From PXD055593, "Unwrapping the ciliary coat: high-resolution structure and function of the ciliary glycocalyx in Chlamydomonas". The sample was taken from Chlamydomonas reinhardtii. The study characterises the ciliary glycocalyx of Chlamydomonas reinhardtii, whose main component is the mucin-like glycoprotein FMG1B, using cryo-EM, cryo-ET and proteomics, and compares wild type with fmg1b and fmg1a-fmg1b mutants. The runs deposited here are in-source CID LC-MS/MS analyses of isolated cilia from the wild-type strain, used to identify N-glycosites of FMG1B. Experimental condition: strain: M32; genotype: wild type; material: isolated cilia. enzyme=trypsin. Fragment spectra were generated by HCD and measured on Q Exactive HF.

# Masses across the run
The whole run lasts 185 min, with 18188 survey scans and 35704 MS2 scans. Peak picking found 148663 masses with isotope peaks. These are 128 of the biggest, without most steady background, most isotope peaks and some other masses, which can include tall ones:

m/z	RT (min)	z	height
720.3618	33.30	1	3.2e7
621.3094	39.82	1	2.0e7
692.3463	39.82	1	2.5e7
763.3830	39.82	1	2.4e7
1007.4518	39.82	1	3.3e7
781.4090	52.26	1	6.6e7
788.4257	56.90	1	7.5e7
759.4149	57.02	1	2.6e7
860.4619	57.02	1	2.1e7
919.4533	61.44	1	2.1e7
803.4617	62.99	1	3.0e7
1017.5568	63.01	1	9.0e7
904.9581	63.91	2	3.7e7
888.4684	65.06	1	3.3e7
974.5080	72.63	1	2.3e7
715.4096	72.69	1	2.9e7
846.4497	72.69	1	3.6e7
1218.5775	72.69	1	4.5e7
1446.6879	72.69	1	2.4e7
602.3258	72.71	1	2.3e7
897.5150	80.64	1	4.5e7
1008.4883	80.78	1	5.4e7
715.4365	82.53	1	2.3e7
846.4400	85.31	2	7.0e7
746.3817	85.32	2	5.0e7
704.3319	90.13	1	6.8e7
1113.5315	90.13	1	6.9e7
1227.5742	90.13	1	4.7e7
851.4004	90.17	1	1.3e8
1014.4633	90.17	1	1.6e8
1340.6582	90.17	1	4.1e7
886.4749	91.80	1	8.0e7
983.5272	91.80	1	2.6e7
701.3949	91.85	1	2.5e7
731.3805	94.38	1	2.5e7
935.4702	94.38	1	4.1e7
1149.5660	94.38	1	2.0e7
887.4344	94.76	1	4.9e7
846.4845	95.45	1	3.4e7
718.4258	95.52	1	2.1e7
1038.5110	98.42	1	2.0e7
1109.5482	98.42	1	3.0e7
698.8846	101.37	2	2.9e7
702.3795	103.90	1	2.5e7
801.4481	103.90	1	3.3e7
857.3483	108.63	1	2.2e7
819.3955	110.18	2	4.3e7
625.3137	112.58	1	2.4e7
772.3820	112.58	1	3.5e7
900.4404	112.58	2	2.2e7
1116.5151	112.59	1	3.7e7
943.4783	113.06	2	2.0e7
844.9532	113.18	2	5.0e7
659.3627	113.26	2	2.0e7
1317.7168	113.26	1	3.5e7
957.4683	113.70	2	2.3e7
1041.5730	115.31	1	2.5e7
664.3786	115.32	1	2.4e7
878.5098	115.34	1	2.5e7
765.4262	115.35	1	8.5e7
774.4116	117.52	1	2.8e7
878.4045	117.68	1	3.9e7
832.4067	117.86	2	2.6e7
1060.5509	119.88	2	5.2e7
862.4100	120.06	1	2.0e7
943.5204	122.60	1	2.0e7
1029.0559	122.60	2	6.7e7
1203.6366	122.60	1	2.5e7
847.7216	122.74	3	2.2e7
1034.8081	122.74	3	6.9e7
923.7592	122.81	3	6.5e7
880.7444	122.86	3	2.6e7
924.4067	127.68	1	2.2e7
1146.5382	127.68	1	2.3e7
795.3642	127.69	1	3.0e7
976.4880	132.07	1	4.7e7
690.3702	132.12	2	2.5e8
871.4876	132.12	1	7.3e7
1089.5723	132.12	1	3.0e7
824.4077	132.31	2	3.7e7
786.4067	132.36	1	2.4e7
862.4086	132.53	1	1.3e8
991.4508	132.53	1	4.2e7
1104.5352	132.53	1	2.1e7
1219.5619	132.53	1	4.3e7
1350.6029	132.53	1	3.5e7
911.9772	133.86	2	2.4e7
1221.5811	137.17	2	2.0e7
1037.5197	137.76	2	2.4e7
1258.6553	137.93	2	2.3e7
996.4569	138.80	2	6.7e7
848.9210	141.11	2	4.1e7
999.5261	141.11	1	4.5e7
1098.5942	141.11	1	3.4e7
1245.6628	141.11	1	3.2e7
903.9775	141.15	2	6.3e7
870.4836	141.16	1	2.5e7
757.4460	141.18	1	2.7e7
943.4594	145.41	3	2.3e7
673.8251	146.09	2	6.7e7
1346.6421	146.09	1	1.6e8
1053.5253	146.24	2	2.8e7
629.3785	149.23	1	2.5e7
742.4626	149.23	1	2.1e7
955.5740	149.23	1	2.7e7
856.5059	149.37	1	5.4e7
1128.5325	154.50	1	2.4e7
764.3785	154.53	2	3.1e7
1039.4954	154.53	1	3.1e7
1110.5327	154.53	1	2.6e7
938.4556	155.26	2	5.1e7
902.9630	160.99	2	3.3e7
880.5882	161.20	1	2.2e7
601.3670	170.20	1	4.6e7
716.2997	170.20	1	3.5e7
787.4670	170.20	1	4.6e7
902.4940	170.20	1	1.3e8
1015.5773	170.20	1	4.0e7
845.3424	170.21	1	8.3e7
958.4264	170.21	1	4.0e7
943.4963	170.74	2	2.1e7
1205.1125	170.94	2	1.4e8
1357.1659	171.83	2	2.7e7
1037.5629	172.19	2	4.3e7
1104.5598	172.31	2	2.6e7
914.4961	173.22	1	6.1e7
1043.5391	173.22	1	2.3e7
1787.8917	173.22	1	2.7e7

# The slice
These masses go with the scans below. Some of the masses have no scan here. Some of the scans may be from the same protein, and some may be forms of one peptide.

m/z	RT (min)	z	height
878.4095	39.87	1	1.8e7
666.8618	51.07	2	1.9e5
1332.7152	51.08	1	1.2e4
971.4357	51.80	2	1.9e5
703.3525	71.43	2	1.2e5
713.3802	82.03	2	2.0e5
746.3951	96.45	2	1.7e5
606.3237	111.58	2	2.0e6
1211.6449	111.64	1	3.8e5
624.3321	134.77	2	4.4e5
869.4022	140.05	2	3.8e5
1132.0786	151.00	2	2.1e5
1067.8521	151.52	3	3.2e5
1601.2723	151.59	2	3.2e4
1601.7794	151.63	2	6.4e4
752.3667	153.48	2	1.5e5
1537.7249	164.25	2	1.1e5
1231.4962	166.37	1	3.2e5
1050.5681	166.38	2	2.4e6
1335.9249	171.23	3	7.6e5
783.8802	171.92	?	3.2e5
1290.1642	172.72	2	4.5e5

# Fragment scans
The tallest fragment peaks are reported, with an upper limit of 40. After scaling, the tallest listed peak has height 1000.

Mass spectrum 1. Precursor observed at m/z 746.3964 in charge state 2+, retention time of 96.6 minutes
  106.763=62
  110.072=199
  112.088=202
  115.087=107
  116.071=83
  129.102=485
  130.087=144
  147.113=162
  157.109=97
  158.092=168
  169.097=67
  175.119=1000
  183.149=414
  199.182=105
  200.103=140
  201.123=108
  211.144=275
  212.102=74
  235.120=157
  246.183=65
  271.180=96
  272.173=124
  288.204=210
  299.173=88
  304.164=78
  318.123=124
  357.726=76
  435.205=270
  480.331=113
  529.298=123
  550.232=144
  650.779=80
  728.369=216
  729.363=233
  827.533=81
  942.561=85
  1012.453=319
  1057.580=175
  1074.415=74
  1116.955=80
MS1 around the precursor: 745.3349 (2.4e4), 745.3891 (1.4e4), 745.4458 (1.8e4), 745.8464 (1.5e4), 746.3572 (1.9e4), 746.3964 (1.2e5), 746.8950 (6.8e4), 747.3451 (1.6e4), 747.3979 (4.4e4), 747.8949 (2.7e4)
Labelled peaks:
  110.072 immonium H
  112.088 immonium R-NH3
  157.109 y1-H2O
  158.092 y1-NH3
  175.119 y1
  183.149 a2
  211.144 b2
  235.120 internal-PH
  304.164 y2
  357.726 b6^2+
  435.205 y3
  480.331 b4
  529.298 b9^2+
  550.232 y4
  827.533 b7
  942.561 b8
  1012.453 y8
  1057.580 b9
Match: PLLRPHLDDMER [0.99]

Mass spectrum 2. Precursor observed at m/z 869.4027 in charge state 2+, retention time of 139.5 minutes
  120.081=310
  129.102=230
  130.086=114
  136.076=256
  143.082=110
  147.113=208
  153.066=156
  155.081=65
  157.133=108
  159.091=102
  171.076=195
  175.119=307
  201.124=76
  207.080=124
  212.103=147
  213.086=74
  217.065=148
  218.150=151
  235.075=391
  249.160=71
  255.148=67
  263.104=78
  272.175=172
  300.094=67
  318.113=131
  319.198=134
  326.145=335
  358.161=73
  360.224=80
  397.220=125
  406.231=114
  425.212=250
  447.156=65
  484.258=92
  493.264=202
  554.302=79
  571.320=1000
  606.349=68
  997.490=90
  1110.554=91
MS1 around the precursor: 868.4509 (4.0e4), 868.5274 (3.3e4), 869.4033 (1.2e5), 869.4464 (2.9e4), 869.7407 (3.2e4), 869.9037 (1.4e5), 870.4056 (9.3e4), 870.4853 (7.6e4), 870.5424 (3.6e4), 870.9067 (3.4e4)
Labelled peaks:
  120.081 immonium F
  129.102 y1-H2O
  130.086 y1-NH3
  136.076 immonium Y
  147.113 y1
  171.076 b2-CH4SO
  201.124 y2-NH3
  207.080 a2
  217.065 b2-H2O
  218.150 y2
  235.075 b2
  263.104 internal-DF
  318.113 b3-H2O
  319.198 y3
  358.161 internal-LED
  406.231 y4
  447.156 b4-H2O
  493.264 y5
  606.349 y6
  997.490 y9
Match: M[+15.9949]STEYLEDFLSSTAK [0.99]

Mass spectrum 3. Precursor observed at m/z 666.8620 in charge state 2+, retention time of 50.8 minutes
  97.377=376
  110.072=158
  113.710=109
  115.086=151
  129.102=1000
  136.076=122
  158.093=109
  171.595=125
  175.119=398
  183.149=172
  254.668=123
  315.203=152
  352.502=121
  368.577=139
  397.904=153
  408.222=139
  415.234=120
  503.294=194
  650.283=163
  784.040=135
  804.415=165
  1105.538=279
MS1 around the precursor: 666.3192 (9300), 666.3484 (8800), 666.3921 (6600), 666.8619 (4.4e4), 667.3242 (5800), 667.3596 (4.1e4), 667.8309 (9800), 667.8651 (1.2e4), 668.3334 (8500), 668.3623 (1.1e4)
Labelled peaks:
  158.093 y1-NH3
  175.119 y1
  503.294 y4
  804.415 y7
  1105.538 y10
Match: KVATEVSDNLTR [0.90]

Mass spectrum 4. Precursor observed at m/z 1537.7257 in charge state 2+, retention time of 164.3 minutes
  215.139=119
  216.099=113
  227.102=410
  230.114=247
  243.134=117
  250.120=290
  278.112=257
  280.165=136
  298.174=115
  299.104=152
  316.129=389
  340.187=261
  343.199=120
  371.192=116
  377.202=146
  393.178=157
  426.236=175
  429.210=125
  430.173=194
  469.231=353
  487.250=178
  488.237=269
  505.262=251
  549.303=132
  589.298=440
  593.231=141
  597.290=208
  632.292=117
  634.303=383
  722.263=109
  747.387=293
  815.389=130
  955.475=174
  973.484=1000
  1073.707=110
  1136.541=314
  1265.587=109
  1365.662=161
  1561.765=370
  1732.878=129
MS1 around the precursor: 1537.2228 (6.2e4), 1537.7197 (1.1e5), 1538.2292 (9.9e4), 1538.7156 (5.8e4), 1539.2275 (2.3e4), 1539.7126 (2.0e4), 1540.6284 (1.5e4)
Labelled peaks:
  215.139 internal-EL-CO
  227.102 internal-PE
  230.114 internal-TQ
  243.134 internal-EL
  250.120 internal-NY-CO
  278.112 internal-NY
  280.165 internal-PVT-H2O
  298.174 internal-PVT
  316.129 b2
  340.187 internal-PEL
  371.192 internal-LEQ
  377.202 y3
  393.178 internal-TQY
  426.236 internal-PVTQ
  430.173 b3
  469.231 internal-PELE
  487.250 y4-H2O
  488.237 y4-NH3
  505.262 y4
  589.298 internal-PVTQY
  593.231 b4
  597.290 internal-PELEQ
  634.303 y5
  747.387 y6
  955.475 y8-H2O
  973.484 y8
  1136.541 y9
  1365.662 y11
  1561.765 y13
Match: WENYSSGEELFGLPVTQYPELEQTEK via the M+1 peak [0.90]

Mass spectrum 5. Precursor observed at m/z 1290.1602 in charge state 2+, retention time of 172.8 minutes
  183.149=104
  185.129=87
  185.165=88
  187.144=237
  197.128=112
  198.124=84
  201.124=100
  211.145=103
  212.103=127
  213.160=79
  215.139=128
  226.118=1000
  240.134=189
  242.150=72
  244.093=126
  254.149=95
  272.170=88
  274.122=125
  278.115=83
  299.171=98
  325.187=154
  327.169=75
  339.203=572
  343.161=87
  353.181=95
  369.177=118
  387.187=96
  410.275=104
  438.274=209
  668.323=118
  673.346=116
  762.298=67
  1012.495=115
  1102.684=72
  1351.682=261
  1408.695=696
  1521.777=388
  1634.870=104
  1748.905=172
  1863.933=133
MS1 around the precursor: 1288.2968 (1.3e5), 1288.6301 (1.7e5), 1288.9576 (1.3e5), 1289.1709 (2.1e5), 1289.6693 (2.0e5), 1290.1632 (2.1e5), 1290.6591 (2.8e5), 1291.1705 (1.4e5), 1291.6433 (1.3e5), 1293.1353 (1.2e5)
Labelled peaks:
  240.134 b2-H2O
  343.161 internal-IDN
  369.177 b3-H2O
  387.187 b3
  1012.495 y8
  1351.682 y11
  1408.695 y12
  1521.777 y13
  1634.870 y14
  1748.905 y15
  1863.933 y16
Match: EKESEIDNLIGPIEEMYGLLMR [0.90]

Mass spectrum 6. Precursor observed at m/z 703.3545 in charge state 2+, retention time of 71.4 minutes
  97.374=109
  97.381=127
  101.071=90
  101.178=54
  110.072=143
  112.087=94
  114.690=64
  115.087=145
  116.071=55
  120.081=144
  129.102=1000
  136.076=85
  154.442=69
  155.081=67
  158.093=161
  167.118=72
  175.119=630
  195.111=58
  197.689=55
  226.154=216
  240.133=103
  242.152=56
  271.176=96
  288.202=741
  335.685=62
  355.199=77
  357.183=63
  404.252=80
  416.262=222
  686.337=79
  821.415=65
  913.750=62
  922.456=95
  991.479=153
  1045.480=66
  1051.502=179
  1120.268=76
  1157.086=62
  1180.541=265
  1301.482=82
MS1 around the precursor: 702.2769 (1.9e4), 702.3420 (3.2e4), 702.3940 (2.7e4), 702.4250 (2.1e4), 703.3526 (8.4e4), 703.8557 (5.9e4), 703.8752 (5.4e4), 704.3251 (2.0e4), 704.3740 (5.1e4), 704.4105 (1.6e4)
Labelled peaks:
  112.087 immonium R-NH3
  158.093 y1-NH3
  175.119 y1
  226.154 b2
  271.176 y2-NH3
  288.202 y2
  355.199 b3
  686.337 b6
  821.415 y7
  922.456 y8
  1051.502 y9
  1180.541 y10
Match: PKEETTMVSDLR [0.99]

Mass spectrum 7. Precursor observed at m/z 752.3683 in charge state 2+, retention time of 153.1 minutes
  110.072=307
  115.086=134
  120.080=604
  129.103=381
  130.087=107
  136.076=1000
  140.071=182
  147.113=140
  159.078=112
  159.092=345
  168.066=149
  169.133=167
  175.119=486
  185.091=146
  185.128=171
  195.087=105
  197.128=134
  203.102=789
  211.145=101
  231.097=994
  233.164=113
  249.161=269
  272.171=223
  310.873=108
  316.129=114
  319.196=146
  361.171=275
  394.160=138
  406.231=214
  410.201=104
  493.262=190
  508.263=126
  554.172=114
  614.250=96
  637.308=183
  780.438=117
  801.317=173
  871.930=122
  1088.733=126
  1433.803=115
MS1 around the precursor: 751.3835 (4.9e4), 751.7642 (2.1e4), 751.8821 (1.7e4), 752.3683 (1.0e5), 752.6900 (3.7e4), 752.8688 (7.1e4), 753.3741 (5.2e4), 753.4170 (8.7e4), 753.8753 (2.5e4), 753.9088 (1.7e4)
Against scan 2, the neutral mass is about 234.07 Da lighter. Recurring here: that scan's y1, y3, y4 and y5.
Labelled peaks:
  120.080 immonium F
  129.103 y1-H2O
  130.087 y1-NH3
  136.076 immonium Y
  147.113 y1
  203.102 a2
  231.097 b2
  319.196 y3
  394.160 b3
  406.231 y4
  493.262 y5
  637.308 y11^2+
Match: TEYLEDFLSSTAK [0.99]

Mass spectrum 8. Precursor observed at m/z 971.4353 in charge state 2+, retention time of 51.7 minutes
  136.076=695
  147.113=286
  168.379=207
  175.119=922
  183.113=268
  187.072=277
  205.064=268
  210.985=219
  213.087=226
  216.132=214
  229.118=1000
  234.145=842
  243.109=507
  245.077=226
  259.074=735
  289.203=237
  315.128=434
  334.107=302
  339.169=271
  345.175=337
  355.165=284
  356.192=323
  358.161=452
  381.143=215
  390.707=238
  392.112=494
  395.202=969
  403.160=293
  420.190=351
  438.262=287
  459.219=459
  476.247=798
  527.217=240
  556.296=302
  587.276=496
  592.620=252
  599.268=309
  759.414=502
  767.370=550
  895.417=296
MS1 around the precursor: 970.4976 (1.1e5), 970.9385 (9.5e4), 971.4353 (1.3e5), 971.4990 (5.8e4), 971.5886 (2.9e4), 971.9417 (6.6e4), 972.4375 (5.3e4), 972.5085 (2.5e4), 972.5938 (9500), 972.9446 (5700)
Labelled peaks:
  136.076 immonium Y
  147.113 y1
  216.132 y2-H2O
  229.118 b2
  234.145 y2
  315.128 internal-GEQ
  334.107 internal-EM[+15.9949]G
  345.175 y3-NH3
  356.192 internal-QVQ
  358.161 b3
  392.112 internal-DEM[+15.9949]
  420.190 internal-QQY
  459.219 y4-NH3
  476.247 y4
  587.276 y5-NH3
  767.370 y6
Match: IDEM[+15.9949]GEQVQQYQNQSK via the M+1 peak [0.50] or IDEM[+15.9949]GEQVQ[+0.9840]QYQNQSK [0.20] or IDEM[+15.9949]GEQ[+0.9840]VQQYQNQSK [0.15] or anything else [0.15]
A deamidated peptide is hard to tell from a heavier isotope of the unmodified one.

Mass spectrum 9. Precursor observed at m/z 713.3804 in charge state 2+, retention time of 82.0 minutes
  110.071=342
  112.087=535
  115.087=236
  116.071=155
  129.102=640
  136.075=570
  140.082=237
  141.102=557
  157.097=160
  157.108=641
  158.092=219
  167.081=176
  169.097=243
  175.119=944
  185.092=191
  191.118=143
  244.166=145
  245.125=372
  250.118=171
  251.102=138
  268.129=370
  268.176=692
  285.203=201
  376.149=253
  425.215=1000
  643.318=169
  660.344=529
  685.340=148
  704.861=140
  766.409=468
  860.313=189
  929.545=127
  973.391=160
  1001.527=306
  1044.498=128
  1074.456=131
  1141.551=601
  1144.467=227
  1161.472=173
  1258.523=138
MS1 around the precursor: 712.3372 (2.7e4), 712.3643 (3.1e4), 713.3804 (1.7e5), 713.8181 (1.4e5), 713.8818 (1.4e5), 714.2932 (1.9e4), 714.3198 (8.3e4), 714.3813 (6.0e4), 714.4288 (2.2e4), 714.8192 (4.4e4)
Labelled peaks:
  112.087 immonium R-NH3
  136.075 immonium Y
  157.108 y1-H2O
  158.092 y1-NH3
  175.119 y1
  245.125 y2-NH3
  251.102 internal-YS
  268.176 b2-NH3
  285.203 b2
  376.149 internal-PYD
  425.215 y3
  643.318 b5-NH3
  660.344 b5
  704.861 precursor-NH3^2+
  766.409 y6
  1044.498 y8
  1141.551 y9
Match: RKPYDLLDYSR [0.99]

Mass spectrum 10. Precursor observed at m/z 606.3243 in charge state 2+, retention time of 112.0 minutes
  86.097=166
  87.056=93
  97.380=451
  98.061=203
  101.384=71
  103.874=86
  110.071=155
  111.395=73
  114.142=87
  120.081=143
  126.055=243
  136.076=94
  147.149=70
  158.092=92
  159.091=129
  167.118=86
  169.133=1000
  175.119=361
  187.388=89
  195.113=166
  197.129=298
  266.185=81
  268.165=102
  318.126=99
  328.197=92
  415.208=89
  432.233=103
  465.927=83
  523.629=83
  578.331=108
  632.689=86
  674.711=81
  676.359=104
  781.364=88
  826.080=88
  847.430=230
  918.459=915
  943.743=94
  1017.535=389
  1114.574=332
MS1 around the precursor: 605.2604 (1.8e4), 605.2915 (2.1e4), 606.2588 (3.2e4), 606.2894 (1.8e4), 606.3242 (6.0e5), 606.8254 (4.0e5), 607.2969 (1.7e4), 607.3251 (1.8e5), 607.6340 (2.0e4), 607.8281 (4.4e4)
Labelled peaks:
  86.097 immonium L/I
  87.056 immonium N
  158.092 y1-NH3
  159.091 immonium W
  167.118 a2
  169.133 internal-PV-CO
  175.119 y1
  195.113 b2
  197.129 internal-PV
  266.185 a3
  268.165 internal-PVA
  318.126 internal-MW
  415.208 y3-NH3
  432.233 y3
  676.359 y5
  847.430 y7
  918.459 y8
  1017.535 y9
  1114.574 y10
Match: PPVAGNIMWAR [0.99]

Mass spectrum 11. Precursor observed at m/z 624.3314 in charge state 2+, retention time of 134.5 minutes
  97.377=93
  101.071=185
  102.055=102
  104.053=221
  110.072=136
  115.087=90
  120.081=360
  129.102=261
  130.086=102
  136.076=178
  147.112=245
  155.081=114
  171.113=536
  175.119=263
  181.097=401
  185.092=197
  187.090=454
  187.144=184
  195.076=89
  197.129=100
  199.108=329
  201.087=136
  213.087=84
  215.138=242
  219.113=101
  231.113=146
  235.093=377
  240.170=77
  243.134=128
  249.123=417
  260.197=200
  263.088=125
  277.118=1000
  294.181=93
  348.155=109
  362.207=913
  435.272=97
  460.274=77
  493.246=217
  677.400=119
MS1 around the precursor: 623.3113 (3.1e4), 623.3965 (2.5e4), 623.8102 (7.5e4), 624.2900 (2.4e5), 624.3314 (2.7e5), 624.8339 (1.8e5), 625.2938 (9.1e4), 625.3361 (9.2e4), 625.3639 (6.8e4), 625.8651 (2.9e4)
Labelled peaks:
  102.055 immonium E
  120.081 immonium F
  129.102 y1-H2O
  130.086 y1-NH3
  147.112 y1
  171.113 a2
  181.097 b2-H2O
  199.108 b2
  260.197 y2
  294.181 b3-H2O
  348.155 internal-EAF
  460.274 y4
Match: PTLEAFEAELK [0.75] or anything else [0.25]

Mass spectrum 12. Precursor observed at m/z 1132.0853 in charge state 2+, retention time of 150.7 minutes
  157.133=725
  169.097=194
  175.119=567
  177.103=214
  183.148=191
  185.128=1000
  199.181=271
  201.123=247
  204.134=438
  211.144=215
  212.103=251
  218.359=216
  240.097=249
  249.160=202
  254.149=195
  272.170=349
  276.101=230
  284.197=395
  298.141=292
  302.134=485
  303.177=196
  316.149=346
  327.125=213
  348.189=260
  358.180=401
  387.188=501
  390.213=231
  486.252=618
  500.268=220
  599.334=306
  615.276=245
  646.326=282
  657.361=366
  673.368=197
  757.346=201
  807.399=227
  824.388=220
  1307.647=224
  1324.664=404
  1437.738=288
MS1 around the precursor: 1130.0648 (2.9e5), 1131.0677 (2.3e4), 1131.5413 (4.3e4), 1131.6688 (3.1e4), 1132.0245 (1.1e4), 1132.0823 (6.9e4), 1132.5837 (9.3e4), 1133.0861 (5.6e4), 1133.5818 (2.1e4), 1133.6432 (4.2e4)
Labelled peaks:
  157.133 a2
  185.128 b2
  204.134 y2
  284.197 b3
  298.141 internal-SDL-H2O
  302.134 internal-VSD
  316.149 internal-SDL
  358.180 internal-PIM[+15.9949]
  390.213 y3
  486.252 b5
  599.334 b6
  615.276 internal-PIM[+15.9949]QE
  646.326 y5
  824.388 y13-NH3^2+
  1324.664 y11-CH4SO
  1437.738 y12-CH4SO
Match: AIVSDLYLPIM[+15.9949]QEQQQWGK [0.90]

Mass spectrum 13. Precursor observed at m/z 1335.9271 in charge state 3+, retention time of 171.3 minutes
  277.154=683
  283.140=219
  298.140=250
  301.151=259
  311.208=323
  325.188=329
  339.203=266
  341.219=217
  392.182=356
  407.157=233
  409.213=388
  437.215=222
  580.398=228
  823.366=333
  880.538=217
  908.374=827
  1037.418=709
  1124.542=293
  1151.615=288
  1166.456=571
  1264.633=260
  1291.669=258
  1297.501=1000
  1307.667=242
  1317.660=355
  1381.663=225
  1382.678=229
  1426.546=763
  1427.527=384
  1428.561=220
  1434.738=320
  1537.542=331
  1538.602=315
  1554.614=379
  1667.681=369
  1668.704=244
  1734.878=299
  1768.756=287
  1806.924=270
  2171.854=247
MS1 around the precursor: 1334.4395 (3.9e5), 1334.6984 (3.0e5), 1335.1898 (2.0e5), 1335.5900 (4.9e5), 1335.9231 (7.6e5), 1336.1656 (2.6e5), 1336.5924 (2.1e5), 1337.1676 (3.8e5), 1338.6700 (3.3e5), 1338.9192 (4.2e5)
Labelled peaks:
  277.154 b2
  392.182 b3
  1124.542 b9
  1428.561 y11
  1538.602 y12-H2O
Match: YIDQYGDLRPAGITQAAGDDDTLQEMEECLTEWCR [0.60] or anything else [0.40]

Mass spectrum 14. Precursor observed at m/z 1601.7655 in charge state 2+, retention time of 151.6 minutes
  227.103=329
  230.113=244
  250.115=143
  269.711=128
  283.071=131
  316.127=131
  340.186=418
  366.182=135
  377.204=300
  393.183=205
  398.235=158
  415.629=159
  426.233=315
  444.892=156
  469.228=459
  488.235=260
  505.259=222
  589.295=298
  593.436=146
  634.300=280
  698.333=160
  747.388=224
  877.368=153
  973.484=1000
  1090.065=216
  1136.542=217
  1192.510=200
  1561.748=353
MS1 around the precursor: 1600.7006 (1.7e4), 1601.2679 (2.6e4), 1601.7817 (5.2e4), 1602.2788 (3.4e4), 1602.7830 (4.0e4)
Labelled peaks:
  227.103 internal-PE
  230.113 internal-TQ
  316.127 internal-WE
  340.186 internal-PEL
  377.204 y3
  426.233 internal-PVTQ
  469.228 internal-PELE
  488.235 y4-NH3
  505.259 y4
  589.295 internal-PVTQY
  634.300 y5
  698.333 internal-PELEQT
  747.388 y6
  877.368 b7-H2O
  973.484 y8
  1136.542 y9
  1561.748 y13
Match: KWENYSSGEELFGLPVTQYPELEQTEK via the M+1 peak [0.45] or KWEN[+0.9840]YSSGEELFGLPVTQYPELEQTEK [0.45]
A deamidated peptide is hard to tell from a heavier isotope of the unmodified one.

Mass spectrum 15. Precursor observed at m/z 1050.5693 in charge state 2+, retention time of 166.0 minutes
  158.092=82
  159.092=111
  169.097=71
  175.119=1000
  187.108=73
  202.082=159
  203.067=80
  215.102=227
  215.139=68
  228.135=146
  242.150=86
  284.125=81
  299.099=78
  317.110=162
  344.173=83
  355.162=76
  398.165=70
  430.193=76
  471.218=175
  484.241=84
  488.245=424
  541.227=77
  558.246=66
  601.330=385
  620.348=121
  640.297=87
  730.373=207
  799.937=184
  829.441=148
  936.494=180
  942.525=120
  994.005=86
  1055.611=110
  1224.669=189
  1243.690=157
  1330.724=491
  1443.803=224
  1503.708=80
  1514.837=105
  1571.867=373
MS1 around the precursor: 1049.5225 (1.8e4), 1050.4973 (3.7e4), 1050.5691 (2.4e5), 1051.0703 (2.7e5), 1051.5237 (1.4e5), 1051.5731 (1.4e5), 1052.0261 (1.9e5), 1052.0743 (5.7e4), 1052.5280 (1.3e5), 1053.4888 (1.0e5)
Labelled peaks:
  158.092 y1-NH3
  175.119 y1
  187.108 a2
  202.082 internal-SN
  203.067 internal-DS
  215.102 b2
  215.139 internal-TL
  228.135 internal-NL
  242.150 internal-LGA
  284.125 b3-H2O
  299.099 internal-DSN-H2O
  317.110 internal-DSN
  398.165 b4-H2O
  430.193 internal-DSNL
  471.218 y4-NH3
  488.245 y4
  601.330 y5
  640.297 b7-NH3
  730.373 y6
  829.441 y7
  942.525 y8
  1055.611 y9
  1243.690 y11
  1330.724 y12
  1443.803 y13
  1514.837 y14
  1571.867 y15
Match: VDSNLGAISSTLLVELPTDR [0.99]

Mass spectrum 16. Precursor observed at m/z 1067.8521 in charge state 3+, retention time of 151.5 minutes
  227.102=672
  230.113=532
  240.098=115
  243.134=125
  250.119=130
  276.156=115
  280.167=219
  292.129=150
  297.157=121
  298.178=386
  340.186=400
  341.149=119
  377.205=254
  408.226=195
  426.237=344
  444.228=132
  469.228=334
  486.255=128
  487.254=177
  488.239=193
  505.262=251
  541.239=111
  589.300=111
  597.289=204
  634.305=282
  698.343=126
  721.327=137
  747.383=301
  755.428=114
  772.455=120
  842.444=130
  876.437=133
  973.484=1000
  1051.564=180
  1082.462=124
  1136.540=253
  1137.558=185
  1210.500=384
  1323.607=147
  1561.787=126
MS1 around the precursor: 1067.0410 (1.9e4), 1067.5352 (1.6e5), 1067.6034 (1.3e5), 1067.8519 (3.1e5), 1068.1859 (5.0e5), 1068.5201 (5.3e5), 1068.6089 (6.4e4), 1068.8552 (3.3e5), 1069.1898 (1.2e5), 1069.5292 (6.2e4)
Labelled peaks:
  227.102 internal-PE
  230.113 internal-TQ
  243.134 internal-EL
  276.156 y2
  280.167 internal-PVT-H2O
  292.129 internal-QY
  298.178 internal-PVT
  340.186 internal-PEL
  377.205 y3
  426.237 internal-PVTQ
  444.228 b3
  469.228 internal-PELE
  487.254 y8^2+
  488.239 y4-NH3
  505.262 y4
  541.239 b9^2+
  589.300 internal-PVTQY
  597.289 internal-PELEQ
  634.305 y5
  721.327 b5
  747.383 y6
  876.437 y7
  973.484 y8
  1136.540 y9
  1210.500 b10
  1323.607 b11
  1561.787 y13
Match: KWENYSSGEELFGLPVTQYPELEQTEK [0.99]

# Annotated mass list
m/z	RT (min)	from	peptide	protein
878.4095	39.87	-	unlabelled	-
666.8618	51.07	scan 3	KVATEVSDNLTR	ODA2
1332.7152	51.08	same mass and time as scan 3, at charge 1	KVATEVSDNLTR	ODA2
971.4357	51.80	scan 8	IDEM[+15.9949]GEQVQQYQNQSK via the M+1 peak (uncertain)	ODA2
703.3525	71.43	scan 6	PKEETTMVSDLR	ODA2
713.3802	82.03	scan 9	RKPYDLLDYSR	ODA2
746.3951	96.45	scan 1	PLLRPHLDDMER	ODA2
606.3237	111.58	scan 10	PPVAGNIMWAR	ODA2
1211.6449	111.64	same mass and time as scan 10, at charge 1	PPVAGNIMWAR	ODA2
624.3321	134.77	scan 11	PTLEAFEAELK (uncertain)	ODA2, if the peptide is right
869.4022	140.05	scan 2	M[+15.9949]STEYLEDFLSSTAK	ODA2
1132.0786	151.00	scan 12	AIVSDLYLPIM[+15.9949]QEQQQWGK	ODA2
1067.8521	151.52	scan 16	KWENYSSGEELFGLPVTQYPELEQTEK	ODA2
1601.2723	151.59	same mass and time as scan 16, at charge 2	KWENYSSGEELFGLPVTQYPELEQTEK	ODA2
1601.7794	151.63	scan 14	KWENYSSGEELFGLPVTQYPELEQTEK via the M+1 peak (uncertain)	ODA2
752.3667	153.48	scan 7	TEYLEDFLSSTAK	ODA2
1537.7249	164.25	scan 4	WENYSSGEELFGLPVTQYPELEQTEK via the M+1 peak	ODA2
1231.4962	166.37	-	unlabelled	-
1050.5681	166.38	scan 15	VDSNLGAISSTLLVELPTDR	ODA2
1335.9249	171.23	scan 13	YIDQYGDLRPAGITQAAGDDDTLQEMEECLTEWCR (uncertain)	ODA2, if the peptide is right
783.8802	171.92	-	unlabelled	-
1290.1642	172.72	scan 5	EKESEIDNLIGPIEEMYGLLMR	ODA2

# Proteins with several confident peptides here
- Scans 1, 2, 3, 4, 5, 6, 7, 8, 9, 10, 12, 14, 15 and 16: 13 peptides of Dynein gamma chain, flagellar outer arm (ODA2, Q39575). These scans cover residues 121-154, 468-478, 572-582, 721-732, 777-796, 1105-1126, 1132-1143, 1151-1162, 1220-1246 and 1280-1295 of its 4485 residues. Scans 11 and 13 may belong here too.